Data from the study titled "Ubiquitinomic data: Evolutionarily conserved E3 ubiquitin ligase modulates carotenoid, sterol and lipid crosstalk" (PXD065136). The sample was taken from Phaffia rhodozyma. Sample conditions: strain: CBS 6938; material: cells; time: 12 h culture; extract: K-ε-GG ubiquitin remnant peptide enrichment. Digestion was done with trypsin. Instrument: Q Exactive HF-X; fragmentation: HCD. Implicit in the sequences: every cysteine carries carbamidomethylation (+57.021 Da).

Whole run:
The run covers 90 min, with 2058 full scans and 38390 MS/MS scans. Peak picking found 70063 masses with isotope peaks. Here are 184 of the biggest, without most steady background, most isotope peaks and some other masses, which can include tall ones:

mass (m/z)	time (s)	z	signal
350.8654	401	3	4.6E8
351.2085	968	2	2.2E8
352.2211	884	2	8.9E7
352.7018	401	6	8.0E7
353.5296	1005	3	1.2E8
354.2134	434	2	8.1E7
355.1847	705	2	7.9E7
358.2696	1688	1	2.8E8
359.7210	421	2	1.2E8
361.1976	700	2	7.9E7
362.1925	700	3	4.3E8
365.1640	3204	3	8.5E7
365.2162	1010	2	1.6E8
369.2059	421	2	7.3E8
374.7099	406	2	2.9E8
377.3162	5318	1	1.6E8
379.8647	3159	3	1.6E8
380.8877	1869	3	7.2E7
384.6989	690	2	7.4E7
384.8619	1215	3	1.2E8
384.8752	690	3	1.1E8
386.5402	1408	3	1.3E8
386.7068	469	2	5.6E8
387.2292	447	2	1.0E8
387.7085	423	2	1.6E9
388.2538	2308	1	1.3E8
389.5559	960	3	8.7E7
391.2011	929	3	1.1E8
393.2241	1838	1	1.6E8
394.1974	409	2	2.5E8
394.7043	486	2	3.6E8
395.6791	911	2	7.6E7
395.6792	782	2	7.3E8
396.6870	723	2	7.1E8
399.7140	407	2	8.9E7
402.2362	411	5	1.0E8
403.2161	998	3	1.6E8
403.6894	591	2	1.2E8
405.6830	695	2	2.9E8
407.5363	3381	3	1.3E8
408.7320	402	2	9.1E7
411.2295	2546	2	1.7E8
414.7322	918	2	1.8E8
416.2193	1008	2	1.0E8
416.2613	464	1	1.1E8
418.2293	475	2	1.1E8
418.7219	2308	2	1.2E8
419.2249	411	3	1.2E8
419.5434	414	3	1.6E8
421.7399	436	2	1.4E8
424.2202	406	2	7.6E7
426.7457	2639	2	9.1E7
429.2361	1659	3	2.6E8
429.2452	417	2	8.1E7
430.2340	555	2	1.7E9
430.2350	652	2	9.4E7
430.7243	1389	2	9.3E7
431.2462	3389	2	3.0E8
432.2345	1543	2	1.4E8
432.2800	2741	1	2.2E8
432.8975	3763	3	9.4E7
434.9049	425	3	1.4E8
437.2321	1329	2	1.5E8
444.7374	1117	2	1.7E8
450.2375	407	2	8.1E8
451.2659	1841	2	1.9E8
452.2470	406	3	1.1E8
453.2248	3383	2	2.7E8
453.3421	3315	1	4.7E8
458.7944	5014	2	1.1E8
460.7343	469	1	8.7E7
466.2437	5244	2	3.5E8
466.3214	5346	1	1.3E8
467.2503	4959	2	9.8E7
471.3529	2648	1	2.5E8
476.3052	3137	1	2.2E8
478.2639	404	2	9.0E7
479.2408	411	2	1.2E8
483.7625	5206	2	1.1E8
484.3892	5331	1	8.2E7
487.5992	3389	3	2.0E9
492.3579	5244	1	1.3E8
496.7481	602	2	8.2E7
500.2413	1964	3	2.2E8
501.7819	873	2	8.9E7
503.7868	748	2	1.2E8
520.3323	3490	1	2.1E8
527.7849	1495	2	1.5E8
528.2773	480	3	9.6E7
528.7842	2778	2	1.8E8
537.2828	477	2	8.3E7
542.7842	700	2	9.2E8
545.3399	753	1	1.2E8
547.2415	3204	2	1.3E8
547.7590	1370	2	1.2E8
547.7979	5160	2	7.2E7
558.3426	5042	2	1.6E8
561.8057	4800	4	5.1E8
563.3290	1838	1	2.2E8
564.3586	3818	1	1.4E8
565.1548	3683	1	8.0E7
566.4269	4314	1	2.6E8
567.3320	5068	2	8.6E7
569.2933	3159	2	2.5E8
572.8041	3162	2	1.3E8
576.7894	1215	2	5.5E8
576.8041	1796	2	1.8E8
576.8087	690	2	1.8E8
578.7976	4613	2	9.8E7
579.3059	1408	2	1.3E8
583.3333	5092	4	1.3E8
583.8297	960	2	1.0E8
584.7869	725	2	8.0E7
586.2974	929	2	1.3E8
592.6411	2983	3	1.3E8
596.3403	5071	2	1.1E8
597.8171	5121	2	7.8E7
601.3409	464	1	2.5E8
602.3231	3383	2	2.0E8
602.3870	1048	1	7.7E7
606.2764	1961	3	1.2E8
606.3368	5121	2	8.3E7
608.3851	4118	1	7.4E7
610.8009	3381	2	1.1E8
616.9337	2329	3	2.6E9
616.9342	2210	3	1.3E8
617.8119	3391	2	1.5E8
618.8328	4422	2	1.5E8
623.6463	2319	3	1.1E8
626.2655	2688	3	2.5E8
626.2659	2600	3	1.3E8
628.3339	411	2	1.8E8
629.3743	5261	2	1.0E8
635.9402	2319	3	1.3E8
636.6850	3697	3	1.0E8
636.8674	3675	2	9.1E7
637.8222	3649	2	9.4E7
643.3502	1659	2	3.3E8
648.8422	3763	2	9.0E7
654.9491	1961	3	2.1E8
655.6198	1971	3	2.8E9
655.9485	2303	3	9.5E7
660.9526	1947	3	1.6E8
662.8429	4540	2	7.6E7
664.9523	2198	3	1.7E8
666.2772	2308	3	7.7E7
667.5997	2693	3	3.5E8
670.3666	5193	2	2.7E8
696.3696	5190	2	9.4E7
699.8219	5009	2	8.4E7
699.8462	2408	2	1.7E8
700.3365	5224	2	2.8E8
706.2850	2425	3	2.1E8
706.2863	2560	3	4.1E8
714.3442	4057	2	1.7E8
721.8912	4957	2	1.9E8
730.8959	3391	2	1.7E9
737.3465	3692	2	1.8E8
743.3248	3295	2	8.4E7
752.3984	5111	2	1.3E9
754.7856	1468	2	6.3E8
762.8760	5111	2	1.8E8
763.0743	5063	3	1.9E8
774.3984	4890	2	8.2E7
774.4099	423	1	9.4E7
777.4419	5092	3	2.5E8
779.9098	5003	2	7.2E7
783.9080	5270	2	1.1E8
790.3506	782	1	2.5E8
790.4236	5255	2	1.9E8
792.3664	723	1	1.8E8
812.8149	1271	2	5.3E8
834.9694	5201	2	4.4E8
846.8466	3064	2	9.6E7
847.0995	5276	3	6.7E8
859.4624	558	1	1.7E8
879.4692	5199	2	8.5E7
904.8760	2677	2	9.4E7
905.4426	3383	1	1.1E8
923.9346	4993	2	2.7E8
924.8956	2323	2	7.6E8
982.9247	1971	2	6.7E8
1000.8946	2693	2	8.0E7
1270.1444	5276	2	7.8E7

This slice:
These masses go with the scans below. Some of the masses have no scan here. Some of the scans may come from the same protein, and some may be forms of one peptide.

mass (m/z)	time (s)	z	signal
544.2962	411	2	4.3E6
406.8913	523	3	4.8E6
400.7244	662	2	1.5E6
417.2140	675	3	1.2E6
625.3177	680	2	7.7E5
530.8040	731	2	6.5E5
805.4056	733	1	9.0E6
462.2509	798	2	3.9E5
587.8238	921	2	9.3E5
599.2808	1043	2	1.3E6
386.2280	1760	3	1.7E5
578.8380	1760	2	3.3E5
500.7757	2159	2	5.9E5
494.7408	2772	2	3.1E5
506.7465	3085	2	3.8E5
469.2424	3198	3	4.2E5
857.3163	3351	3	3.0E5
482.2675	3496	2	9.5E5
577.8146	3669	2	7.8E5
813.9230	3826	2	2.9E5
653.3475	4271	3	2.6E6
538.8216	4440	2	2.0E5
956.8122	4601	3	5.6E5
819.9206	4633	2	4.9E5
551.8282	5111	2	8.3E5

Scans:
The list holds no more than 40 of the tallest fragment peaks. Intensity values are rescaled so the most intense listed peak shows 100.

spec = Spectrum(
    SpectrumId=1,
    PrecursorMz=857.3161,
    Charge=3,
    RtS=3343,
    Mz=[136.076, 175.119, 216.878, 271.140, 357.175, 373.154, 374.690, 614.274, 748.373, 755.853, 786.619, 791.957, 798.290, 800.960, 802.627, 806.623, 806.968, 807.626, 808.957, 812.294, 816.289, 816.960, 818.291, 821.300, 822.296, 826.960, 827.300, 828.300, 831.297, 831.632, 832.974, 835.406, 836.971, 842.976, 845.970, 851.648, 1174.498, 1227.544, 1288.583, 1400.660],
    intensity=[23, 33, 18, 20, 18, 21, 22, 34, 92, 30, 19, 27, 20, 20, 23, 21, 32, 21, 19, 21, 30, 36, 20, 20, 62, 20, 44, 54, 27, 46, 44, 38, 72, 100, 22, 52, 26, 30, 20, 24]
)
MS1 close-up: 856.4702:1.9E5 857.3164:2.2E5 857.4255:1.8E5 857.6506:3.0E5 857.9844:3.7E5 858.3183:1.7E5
Sequence: no reliable match

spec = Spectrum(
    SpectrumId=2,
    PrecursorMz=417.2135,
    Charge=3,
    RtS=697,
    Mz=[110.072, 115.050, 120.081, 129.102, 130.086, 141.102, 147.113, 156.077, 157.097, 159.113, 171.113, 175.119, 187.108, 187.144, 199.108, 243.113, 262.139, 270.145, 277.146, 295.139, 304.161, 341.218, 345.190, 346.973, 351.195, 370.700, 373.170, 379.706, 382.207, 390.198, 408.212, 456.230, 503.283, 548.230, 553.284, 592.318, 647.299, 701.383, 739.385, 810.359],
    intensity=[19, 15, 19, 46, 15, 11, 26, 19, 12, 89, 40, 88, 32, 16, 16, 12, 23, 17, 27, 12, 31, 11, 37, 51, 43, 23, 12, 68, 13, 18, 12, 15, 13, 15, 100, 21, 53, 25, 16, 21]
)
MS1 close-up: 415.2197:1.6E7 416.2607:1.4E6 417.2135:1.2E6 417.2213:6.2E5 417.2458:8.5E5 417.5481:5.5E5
Sequence: TPPSQSVPSHGR
Estimated confidence: high, 90%
Other possibilities: n/a
From: Uncharacterized protein (A0A0F7SXM4, Phaffia rhodozyma)
What each peak is: Imm-H 110.072, a2 171.113, y1 175.119, b2 199.108, y5(2+) 277.146, y4 456.230, y5 553.284, y7 739.385

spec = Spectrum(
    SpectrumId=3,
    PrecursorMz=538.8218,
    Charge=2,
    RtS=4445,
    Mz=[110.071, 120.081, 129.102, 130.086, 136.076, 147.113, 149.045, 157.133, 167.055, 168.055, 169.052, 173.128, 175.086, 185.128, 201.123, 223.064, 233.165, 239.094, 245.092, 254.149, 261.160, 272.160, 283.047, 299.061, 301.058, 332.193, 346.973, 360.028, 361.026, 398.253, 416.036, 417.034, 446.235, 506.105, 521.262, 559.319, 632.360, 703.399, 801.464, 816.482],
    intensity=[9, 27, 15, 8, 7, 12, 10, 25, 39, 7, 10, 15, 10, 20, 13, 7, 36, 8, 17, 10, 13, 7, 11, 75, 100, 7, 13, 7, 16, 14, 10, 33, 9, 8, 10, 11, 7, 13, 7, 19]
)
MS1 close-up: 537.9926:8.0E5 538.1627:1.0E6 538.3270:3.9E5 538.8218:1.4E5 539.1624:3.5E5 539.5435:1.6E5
Sequence: FIIASGELVK
Estimated confidence: high, 90%
Other possibilities: n/a
From: Rab GDP dissociation inhibitor (A0A0F7SEH3, Phaffia rhodozyma)
What each peak is: Imm-F 120.081, y1-18 129.102, y1-17 130.086, y1 147.113, a2 233.165, b2 261.160, y6 632.360, y7 703.399, y8 816.482

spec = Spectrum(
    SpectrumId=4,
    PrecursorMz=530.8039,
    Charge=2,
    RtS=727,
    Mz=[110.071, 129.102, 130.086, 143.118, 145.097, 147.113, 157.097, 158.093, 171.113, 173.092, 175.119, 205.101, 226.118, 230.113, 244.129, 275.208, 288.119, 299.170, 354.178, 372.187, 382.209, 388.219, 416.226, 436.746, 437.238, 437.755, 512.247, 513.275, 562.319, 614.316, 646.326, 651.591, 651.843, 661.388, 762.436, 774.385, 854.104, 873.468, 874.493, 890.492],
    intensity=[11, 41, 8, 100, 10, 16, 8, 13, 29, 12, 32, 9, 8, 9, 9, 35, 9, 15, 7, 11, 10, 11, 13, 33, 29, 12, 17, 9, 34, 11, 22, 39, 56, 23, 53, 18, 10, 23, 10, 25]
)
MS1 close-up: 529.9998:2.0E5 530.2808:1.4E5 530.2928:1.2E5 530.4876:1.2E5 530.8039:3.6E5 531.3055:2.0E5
Sequence: GIQTVTADKK
Estimated confidence: very high, 99%
Other possibilities: n/a
From: Protein BIG1 (A0A0F7SST0, Phaffia rhodozyma)
What each peak is: y1-18 129.102, y1-17 130.086, a2 143.118, int TA-28 145.097, y1 147.113, b2 171.113, int TA 173.092, int QT 230.113, int DK 244.129, y2 275.208, int TAD 288.119, b3 299.170, b4-18 382.209, y8-18(2+) 436.746, y8-17(2+) 437.238, y5 562.319, y6 661.388, y7 762.436, y8-17 873.468, y8 890.492

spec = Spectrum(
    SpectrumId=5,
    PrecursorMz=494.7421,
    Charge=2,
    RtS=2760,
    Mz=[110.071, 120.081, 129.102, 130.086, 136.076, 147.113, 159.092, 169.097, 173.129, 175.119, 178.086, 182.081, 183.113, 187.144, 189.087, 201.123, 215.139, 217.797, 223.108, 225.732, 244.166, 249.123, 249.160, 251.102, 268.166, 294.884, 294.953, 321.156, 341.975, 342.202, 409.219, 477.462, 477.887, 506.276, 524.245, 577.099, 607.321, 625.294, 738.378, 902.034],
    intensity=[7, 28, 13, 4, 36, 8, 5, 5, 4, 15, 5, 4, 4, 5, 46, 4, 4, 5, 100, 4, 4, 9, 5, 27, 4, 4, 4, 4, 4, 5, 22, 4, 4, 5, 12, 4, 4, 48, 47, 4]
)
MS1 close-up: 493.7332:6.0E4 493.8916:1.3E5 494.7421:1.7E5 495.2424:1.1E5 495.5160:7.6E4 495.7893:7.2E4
Sequence: SYITDAYR
Estimated confidence: very high, 99%
Other possibilities: n/a
From: Uncharacterized protein (A0A0F7SXM4, Phaffia rhodozyma)
What each peak is: Imm-Y 136.076, y1 175.119, int IT-28 187.144, int IT 215.139, a2 223.108, b2 251.102, y2-17 321.156, y3 409.219, y4 524.245, y5 625.294, y6 738.378

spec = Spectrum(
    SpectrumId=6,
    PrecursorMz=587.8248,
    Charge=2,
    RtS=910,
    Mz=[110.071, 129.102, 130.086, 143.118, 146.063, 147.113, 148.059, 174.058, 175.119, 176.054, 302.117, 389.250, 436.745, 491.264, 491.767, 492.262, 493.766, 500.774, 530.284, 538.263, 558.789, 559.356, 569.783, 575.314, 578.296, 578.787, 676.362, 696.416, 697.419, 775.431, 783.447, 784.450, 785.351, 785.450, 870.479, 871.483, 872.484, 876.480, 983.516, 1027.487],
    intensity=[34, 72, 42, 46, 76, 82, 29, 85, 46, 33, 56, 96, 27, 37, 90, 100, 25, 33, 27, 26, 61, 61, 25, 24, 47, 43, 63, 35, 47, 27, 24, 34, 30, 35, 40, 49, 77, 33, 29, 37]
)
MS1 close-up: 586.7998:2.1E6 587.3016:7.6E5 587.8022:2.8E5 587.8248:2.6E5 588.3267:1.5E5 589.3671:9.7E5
Against scan 4, the neutral mass is about 114.04 Da heavier. The peaks in common include that scan's y1. Moved by the same mass: that scan's y2 to 389.250, y5 to 676.362, y6 to 775.431, y7 to 876.480.
Sequence: GIQTVTADK[+114.0429]K
Estimated confidence: very high, 99%
Other possibilities: n/a
From: Protein BIG1 (A0A0F7SST0, Phaffia rhodozyma)
What each peak is: y1-18 129.102, y1-17 130.086, a2 143.118, y1 147.113, y2 389.250, y8-18(2+) 493.766, y4 575.314, y5 676.362, y6 775.431, y7 876.480

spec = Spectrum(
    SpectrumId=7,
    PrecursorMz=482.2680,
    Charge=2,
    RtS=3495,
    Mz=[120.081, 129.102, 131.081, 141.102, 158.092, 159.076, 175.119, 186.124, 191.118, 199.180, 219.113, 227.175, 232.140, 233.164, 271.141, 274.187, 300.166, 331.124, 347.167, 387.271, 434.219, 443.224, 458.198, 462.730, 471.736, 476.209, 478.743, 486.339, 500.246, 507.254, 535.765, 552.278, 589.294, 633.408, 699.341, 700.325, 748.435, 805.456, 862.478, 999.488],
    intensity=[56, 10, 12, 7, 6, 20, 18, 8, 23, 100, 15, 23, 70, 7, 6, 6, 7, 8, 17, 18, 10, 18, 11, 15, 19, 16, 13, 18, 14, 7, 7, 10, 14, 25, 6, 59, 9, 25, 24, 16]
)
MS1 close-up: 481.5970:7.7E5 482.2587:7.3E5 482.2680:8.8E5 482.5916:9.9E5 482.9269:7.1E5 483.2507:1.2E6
Sequence: TGGDFVLVR
Estimated confidence: very high, 99%
Other possibilities: n/a
From: Uncharacterized protein (A0A0F7SXM4, Phaffia rhodozyma)
What each peak is: Imm-F 120.081, a2 131.081, y1-17 158.092, b2 159.076, y1 175.119, y2 274.187, b4 331.124, y3 387.271, y4 486.339, y5 633.408, y6 748.435, y7 805.456, y8 862.478

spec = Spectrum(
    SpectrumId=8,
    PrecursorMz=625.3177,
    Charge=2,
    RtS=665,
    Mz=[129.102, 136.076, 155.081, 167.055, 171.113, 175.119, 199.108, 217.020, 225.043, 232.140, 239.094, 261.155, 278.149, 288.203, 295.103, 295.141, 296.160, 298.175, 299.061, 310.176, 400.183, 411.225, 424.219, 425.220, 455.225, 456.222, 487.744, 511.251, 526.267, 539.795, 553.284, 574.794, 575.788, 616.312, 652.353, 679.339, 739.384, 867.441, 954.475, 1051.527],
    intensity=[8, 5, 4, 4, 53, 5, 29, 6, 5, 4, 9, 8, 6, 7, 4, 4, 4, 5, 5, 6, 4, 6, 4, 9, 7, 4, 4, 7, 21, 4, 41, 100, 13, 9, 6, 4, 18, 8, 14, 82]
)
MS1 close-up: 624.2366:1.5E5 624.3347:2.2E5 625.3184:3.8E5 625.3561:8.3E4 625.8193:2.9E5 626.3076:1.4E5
Same neutral mass as scan 2, at another charge. Recurring here: scan 2's b2, y1, y5 and y7.
Sequence: TPPSQSVPSHGR
Estimated confidence: very high, 99%
Other possibilities: n/a
From: Uncharacterized protein (A0A0F7SXM4, Phaffia rhodozyma)
What each peak is: a2 171.113, y1 175.119, b2 199.108, y2 232.140, b3-18 278.149, b3 296.160, int PSQS 400.183, y8-18(2+) 425.220, b5 511.251, y10(2+) 526.267, y5 553.284, y11(2+) 574.794, precursor-18(2+) 616.312, y6 652.353, b7-18 679.339, y7 739.384, y8 867.441, y9 954.475, y10 1051.527

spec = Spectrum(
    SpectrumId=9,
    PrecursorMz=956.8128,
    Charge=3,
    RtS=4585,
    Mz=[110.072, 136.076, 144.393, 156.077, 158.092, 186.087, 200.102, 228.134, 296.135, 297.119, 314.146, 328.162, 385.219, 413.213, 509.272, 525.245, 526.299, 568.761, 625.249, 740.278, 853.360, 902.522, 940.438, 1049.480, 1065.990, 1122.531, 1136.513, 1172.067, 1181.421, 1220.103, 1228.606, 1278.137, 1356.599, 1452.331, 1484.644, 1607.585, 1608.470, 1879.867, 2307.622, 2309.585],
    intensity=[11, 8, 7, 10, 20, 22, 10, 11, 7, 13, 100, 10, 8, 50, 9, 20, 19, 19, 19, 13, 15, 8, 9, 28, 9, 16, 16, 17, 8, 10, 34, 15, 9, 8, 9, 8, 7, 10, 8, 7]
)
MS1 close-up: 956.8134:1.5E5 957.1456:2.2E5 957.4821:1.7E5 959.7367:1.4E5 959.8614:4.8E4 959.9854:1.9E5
Sequence: no peptide assigned

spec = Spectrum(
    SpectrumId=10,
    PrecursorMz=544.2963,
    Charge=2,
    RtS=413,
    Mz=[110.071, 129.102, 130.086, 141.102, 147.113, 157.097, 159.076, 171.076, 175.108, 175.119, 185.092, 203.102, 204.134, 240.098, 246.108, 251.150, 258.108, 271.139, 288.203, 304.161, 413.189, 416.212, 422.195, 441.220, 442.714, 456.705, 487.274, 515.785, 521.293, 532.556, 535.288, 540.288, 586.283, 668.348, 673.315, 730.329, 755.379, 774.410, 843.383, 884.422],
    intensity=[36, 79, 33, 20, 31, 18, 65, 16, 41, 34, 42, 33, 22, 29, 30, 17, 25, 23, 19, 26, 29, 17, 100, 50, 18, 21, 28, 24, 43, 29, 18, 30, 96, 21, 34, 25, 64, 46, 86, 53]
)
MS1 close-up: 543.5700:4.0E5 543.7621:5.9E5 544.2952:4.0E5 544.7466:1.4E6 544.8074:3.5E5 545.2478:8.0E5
Sequence: QKEAERQAK
Estimated confidence: low, 40%
Other possibilities: n/a
From: Uncharacterized protein (A0A0F7SXM4, Phaffia rhodozyma), if the peptide is right
What each peak is: y1-18 129.102, y1-17 130.086, y1 147.113, y7(2+) 416.212, precursor-18(2+) 535.288, b5 586.283

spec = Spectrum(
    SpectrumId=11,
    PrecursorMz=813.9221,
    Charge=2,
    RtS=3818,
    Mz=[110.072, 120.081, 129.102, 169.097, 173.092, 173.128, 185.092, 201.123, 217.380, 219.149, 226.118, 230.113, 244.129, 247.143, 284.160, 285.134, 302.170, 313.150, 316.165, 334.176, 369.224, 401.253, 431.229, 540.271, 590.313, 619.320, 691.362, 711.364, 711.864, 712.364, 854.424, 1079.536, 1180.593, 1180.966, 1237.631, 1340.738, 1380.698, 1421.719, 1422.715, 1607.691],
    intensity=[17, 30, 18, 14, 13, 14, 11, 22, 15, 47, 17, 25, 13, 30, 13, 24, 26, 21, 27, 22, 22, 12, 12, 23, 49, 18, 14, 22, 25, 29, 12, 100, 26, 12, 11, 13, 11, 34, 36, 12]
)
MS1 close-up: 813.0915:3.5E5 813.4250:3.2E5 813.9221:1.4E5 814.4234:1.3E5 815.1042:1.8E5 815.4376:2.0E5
Sequence: FVSITPQYTPTTSGK
Estimated confidence: very high, 99%
Other possibilities: n/a
From: Rab GDP dissociation inhibitor (A0A0F7SEH3, Phaffia rhodozyma)
What each peak is: Imm-F 120.081, y1-18 129.102, int SI-28 173.128, int SI 201.123, a2 219.149, int PQ 226.118, b2 247.143, int SIT-18 284.160, int SIT 302.170, b3-18 316.165, b3 334.176, y10(2+) 540.271, y6 590.313, y7 691.362, y8 854.424, y10 1079.536, y11 1180.593, y13 1380.698

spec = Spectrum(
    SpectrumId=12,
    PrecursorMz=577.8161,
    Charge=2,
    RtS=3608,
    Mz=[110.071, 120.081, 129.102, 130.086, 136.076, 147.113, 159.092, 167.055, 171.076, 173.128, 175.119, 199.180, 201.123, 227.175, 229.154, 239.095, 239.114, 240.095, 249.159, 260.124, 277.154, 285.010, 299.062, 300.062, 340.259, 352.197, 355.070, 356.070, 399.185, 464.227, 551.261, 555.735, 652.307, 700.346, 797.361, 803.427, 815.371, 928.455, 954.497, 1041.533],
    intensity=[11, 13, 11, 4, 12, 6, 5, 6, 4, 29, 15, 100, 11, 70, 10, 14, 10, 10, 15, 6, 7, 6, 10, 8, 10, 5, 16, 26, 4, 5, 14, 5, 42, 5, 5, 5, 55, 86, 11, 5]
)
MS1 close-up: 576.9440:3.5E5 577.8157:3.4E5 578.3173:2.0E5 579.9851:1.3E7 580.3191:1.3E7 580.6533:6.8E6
Sequence: IILYTSSMAR
Estimated confidence: very high, 99%
Other possibilities: n/a
From: Rab GDP dissociation inhibitor (A0A0F7SEH3, Phaffia rhodozyma)
What each peak is: Imm-Y 136.076, y1 175.119, a2 199.180, b2 227.175, int LY-28 249.159, int LY 277.154, b3 340.259, y7-18(2+) 399.185, y4 464.227, y5 551.261, y6 652.307, y7-18 797.361, y7 815.371, y8 928.455, y9 1041.533

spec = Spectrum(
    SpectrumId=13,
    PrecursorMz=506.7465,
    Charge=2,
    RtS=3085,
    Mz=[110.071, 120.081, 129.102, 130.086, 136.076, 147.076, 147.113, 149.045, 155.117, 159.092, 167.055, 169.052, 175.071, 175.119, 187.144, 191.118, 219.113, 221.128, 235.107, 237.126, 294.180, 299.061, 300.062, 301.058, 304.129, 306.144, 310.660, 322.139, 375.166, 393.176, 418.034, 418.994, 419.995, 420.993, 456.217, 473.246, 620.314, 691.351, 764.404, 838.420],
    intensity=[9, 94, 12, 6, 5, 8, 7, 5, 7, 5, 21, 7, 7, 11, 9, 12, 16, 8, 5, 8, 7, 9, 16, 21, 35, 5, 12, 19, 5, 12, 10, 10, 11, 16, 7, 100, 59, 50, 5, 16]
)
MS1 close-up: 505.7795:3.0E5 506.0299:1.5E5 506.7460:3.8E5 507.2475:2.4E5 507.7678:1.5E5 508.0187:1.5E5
Sequence: SSFAFPSNR
Estimated confidence: very high, 99%
Other possibilities: n/a
From: Uncharacterized protein (A0A0F7SXM4, Phaffia rhodozyma)
What each peak is: Imm-F 120.081, a2 147.076, b2 175.071, y1 175.119, int FA-28 191.118, int FA 219.113, int SF 235.107, y4(2+) 237.126, b3-18 304.129, int SFA 306.144, y5(2+) 310.660, b3 322.139, b4-18 375.166, b4 393.176, y4-17 456.217, y4 473.246, y5 620.314, y6 691.351, y7 838.420

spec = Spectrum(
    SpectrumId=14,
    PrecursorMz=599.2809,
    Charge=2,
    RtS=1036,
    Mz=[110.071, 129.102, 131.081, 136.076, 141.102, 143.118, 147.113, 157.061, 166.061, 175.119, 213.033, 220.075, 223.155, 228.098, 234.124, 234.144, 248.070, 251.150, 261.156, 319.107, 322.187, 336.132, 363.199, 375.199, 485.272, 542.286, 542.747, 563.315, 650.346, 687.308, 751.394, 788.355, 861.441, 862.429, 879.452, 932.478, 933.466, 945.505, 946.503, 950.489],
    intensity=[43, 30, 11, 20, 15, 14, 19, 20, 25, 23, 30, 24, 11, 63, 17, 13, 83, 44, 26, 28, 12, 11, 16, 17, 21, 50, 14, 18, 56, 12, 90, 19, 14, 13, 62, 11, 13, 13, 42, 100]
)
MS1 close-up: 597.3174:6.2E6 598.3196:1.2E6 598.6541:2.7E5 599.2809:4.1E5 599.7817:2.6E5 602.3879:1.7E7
Sequence: SCAQTSSLTSR
Estimated confidence: very high, 99%
Other possibilities: n/a
From: Predicted methyltransferase (A0A0F7SQS4, Phaffia rhodozyma)
What each peak is: y1 175.119, a2 220.075, b2 248.070, b3 319.107, y3 363.199, y5 563.315, y6 650.346, y7 751.394, y8-18 861.441, y8-17 862.429, y8 879.452, y9-18 932.478, y9-17 933.466, y9 950.489

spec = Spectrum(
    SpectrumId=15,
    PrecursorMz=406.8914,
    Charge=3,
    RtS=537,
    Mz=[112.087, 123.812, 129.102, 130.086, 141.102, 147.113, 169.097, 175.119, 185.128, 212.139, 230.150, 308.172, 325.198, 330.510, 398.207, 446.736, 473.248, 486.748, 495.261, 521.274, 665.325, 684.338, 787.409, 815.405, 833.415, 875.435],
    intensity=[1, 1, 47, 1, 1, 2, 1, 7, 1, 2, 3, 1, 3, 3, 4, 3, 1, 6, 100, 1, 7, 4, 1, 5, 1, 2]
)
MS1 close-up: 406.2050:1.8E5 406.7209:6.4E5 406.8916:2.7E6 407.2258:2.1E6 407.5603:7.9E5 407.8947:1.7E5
Sequence: TKPARPTYER
Estimated confidence: high, 85%
Other possibilities: n/a
From: Rab GDP dissociation inhibitor (A0A0F7SEH3, Phaffia rhodozyma)
What each peak is: Imm-R-17 112.087, int PA-28 141.102, int PA 169.097, y1 175.119, b2-18 212.139, b2 230.150, int PAR 325.198, y8(3+) 330.510, y7(2+) 446.736, y8-17(2+) 486.748, y8(2+) 495.261, y5 665.325, y7-17 875.435

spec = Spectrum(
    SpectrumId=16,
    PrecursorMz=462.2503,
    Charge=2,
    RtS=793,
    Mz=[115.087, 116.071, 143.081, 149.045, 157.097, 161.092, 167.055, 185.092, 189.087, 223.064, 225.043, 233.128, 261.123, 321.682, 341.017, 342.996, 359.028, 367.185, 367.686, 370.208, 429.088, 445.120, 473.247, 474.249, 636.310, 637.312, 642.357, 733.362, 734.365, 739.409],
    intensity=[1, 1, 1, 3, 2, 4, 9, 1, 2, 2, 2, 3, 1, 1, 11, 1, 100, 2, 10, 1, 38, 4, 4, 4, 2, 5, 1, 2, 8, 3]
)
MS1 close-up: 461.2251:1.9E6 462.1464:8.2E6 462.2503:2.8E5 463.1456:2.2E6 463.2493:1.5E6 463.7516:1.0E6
Sequence: SPPPPSSVR
Estimated confidence: very low, 25%
Other possibilities: n/a
From: Uncharacterized protein (A0A0F7SXM4, Phaffia rhodozyma), if the peptide is right
What each peak is: a2 157.097, b2 185.092, y6(2+) 321.682, y7(2+) 370.208, y6 642.357, y7 739.409

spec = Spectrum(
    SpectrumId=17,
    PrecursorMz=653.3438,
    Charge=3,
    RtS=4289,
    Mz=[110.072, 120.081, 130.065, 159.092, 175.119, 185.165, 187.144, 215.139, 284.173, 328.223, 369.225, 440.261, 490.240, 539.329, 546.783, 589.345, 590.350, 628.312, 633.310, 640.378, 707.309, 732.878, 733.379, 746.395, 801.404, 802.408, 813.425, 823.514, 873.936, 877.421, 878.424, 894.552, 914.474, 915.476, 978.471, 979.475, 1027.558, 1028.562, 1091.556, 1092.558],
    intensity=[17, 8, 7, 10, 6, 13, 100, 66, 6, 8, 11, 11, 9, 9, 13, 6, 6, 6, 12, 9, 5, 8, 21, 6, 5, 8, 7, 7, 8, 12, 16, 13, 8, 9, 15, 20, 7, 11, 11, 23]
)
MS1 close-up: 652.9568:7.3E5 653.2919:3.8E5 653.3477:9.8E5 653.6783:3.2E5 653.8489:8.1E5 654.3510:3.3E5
Sequence: LVGSHPLWGQHLWNSAR
Estimated confidence: high, 90%
Other possibilities: n/a
From: Predicted methyltransferase (A0A0F7SQS4, Phaffia rhodozyma)
What each peak is: Imm-H 110.072, Imm-W 159.092, y1 175.119, a2 185.165, y5 633.310, y12(2+) 732.878, y6 746.395, y13(2+) 801.404, b14(2+) 813.425

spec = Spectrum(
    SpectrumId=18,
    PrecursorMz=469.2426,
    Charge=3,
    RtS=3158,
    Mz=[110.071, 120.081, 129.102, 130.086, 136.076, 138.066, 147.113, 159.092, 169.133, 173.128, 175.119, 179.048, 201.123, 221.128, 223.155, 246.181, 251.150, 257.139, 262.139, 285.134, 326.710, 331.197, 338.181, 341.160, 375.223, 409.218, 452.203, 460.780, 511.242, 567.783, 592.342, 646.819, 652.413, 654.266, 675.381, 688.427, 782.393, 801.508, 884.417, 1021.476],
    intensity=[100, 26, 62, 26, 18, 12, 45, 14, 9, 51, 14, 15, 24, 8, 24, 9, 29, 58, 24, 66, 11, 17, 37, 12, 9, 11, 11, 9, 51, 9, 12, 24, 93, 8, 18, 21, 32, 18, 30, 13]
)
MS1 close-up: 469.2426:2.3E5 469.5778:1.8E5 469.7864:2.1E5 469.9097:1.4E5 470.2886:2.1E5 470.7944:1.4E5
Sequence: LSAIHGGTYMLDK
Estimated confidence: very high, 99%
Other possibilities: n/a
From: Rab GDP dissociation inhibitor (A0A0F7SEH3, Phaffia rhodozyma)
What each peak is: Imm-H 110.071, y1-18 129.102, y1-17 130.086, Imm-Y 136.076, y1 147.113, a2 173.128, b2 201.123, y2 262.139, y3 375.223, int SAIH 409.218, y9(2+) 511.242, y10(2+) 567.783, y12(2+) 646.819, y8 884.417, y9 1021.476

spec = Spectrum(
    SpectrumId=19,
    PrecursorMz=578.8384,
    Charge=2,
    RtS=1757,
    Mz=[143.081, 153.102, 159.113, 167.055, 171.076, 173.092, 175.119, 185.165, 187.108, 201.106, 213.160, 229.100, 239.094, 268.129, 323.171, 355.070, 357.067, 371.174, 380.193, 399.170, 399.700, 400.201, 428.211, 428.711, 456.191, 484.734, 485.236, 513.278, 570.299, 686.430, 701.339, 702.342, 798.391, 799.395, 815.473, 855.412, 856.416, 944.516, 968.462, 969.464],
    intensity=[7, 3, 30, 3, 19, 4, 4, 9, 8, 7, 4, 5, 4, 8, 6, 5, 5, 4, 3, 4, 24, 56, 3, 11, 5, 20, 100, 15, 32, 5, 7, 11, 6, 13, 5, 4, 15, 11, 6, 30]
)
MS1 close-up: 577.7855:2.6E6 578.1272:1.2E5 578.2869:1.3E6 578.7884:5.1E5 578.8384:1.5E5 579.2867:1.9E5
Sequence: VLEEGK[+114.0429]VIR
Estimated confidence: high, 90%
Other possibilities: n/a
From: Rab GDP dissociation inhibitor (A0A0F7SEH3, Phaffia rhodozyma)
What each peak is: y1 175.119, a2 185.165, b2 213.160, y5 686.430, y6 815.473, y7 944.516

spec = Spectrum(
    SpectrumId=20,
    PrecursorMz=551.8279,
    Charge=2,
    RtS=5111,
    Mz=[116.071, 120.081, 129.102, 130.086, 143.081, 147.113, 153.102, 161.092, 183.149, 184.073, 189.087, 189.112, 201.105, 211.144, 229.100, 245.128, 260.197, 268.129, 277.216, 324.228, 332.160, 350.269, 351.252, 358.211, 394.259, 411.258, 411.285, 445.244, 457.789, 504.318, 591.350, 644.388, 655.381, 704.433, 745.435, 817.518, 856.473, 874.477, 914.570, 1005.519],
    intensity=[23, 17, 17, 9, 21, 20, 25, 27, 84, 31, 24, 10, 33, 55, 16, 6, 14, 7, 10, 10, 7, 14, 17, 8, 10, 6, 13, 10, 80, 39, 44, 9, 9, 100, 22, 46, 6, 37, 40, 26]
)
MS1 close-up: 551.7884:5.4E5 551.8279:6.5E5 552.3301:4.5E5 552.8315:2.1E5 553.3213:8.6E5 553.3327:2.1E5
Sequence: STPLLSPFLK
Estimated confidence: very high, 99%
Other possibilities: n/a
From: Protein BIG1 (A0A0F7SST0, Phaffia rhodozyma)
What each peak is: Imm-F 120.081, y1-18 129.102, y1-17 130.086, y1 147.113, a2 161.092, int PL-28 183.149, b2 189.087, int PL 211.144, int PF 245.128, y2 260.197, b3-18 268.129, int PLL 324.228, int SPF 332.160, int PFL 358.211, int PLLS 411.258, int LSPF 445.244, y8(2+) 457.789, y4 504.318, y5 591.350, int PLLSPF 655.381, y6 704.433, y7 817.518, y8 914.570

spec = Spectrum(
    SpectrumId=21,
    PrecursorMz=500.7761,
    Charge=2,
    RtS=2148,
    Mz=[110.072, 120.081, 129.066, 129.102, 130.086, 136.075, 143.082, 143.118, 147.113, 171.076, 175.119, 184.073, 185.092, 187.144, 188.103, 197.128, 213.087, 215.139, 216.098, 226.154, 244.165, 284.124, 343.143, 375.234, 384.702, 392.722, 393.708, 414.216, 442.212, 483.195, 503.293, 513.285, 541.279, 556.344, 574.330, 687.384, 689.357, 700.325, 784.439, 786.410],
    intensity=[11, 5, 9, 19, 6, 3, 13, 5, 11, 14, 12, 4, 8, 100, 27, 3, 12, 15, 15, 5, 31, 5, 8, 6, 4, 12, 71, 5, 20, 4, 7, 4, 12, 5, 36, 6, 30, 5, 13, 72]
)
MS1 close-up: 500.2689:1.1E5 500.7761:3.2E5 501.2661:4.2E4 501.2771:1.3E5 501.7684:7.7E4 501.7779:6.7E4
Sequence: TIPDAQSIR
Estimated confidence: very high, 99%
Other possibilities: n/a
From: 64 kDa mitochondrial nadh dehydrogenase (A0A0F7SHM6, Phaffia rhodozyma)
What each peak is: y1 175.119, int PD-28 185.092, a2 187.144, int QS-28 188.103, b2-18 197.128, int PD 213.087, b2 215.139, int QS 216.098, int PDA 284.124, y3 375.234, y7-18(2+) 384.702, y7(2+) 393.708, y4 503.293, y5 574.330, y6 689.357, y7 786.410

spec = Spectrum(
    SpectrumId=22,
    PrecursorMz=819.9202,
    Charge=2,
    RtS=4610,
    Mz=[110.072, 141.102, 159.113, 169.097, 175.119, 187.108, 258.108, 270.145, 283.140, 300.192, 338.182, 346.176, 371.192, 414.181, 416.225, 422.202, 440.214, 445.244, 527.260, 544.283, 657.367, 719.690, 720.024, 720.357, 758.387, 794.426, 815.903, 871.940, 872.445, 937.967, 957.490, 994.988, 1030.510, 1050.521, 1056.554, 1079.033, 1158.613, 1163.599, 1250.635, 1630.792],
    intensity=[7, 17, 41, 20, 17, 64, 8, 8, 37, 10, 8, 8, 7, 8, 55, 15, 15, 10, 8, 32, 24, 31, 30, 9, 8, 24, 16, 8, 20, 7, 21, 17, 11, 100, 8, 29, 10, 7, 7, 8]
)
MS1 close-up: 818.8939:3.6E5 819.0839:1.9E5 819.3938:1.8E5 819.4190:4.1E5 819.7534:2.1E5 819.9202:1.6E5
Sequence: TSSLSIPYVASGSVDR
Estimated confidence: high, 90%
Other possibilities: n/a
From: Protein BIG1 (A0A0F7SST0, Phaffia rhodozyma)
What each peak is: y1 175.119, b3-18 258.108, b4-18 371.192, y10 1050.521, b12 1163.599, b13 1250.635

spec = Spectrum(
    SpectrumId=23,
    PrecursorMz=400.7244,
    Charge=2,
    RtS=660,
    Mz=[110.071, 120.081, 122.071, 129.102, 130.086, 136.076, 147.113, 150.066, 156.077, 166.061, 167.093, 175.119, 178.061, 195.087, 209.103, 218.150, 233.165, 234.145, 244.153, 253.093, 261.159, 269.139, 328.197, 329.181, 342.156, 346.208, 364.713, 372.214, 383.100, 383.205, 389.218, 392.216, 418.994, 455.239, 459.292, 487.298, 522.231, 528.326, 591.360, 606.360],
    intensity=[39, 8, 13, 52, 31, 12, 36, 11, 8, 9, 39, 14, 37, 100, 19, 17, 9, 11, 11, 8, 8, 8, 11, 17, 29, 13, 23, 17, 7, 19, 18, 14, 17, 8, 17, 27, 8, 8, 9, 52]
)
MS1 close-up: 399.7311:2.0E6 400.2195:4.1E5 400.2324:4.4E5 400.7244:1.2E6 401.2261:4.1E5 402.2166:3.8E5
Sequence: GHFIQAK
Estimated confidence: very high, 99%
Other possibilities: n/a
From: 64 kDa mitochondrial nadh dehydrogenase (A0A0F7SHM6, Phaffia rhodozyma)
What each peak is: Imm-H 110.071, Imm-F 120.081, y1-18 129.102, y1-17 130.086, y1 147.113, a2 167.093, b2 195.087, y2 218.150, int FI-28 233.165, int FI 261.159, y3-18 328.197, y3-17 329.181, b3 342.156, y3 346.208, y6(2+) 372.214, int FIQ 389.218, b4 455.239, y4 459.292, y5 606.360

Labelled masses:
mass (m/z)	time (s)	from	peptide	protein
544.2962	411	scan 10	QKEAERQAK (only a guess)	Uncharacterized protein (A0A0F7SXM4), if the peptide is right
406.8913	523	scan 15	TKPARPTYER	Rab GDP dissociation inhibitor (A0A0F7SEH3)
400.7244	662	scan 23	GHFIQAK	64 kDa mitochondrial nadh dehydrogenase (A0A0F7SHM6)
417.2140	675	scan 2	TPPSQSVPSHGR	Uncharacterized protein (A0A0F7SXM4)
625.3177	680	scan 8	TPPSQSVPSHGR	Uncharacterized protein (A0A0F7SXM4)
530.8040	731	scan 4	GIQTVTADKK	Protein BIG1 (A0A0F7SST0)
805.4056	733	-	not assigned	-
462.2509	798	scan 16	SPPPPSSVR (only a guess)	Uncharacterized protein (A0A0F7SXM4), if the peptide is right
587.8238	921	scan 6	GIQTVTADK[+114.0429]K	Protein BIG1 (A0A0F7SST0)
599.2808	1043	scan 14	SCAQTSSLTSR	Predicted methyltransferase (A0A0F7SQS4)
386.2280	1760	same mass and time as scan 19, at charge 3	VLEEGK[+114.0429]VIR	Rab GDP dissociation inhibitor (A0A0F7SEH3)
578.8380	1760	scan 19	VLEEGK[+114.0429]VIR	Rab GDP dissociation inhibitor (A0A0F7SEH3)
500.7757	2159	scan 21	TIPDAQSIR	64 kDa mitochondrial nadh dehydrogenase (A0A0F7SHM6)
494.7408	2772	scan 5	SYITDAYR	Uncharacterized protein (A0A0F7SXM4)
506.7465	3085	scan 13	SSFAFPSNR	Uncharacterized protein (A0A0F7SXM4)
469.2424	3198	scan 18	LSAIHGGTYMLDK	Rab GDP dissociation inhibitor (A0A0F7SEH3)
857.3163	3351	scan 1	not assigned	-
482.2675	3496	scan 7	TGGDFVLVR	Uncharacterized protein (A0A0F7SXM4)
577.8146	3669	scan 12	IILYTSSMAR	Rab GDP dissociation inhibitor (A0A0F7SEH3)
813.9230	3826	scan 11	FVSITPQYTPTTSGK	Rab GDP dissociation inhibitor (A0A0F7SEH3)
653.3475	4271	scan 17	LVGSHPLWGQHLWNSAR	Predicted methyltransferase (A0A0F7SQS4)
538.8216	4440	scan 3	FIIASGELVK	Rab GDP dissociation inhibitor (A0A0F7SEH3)
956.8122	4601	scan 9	not assigned	-
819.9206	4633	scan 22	TSSLSIPYVASGSVDR	Protein BIG1 (A0A0F7SST0)
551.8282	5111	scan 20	STPLLSPFLK	Protein BIG1 (A0A0F7SST0)

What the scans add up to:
- Scans 2, 5, 7, 8 and 13: 4 peptides of Uncharacterized protein (A0A0F7SXM4, Phaffia rhodozyma). These scans cover residues 37-48, 131-139, 277-285 and 368-375 of its 494 residues. Scans 10 and 16 may belong here too.
- Scans 3, 11, 12, 15, 18 and 19: 6 peptides of Rab GDP dissociation inhibitor (A0A0F7SEH3, Phaffia rhodozyma). These scans cover residues 79-88, 198-217, 240-252, 301-309 and 390-404 of its 452 residues.
- Scans 4, 6, 20 and 22: 3 peptides of Protein BIG1 (A0A0F7SST0, Phaffia rhodozyma). These scans cover residues 91-116 and 297-306 of its 308 residues.
- Scans 14 and 17: 2 peptides of Predicted methyltransferase (A0A0F7SQS4, Phaffia rhodozyma). These scans cover residues 49-65 and 181-191 of its 258 residues.
- Scans 21 and 23: 2 peptides of 64 kDa mitochondrial nadh dehydrogenase (A0A0F7SHM6, Phaffia rhodozyma). These scans cover residues 209-215 and 267-275 of its 659 residues.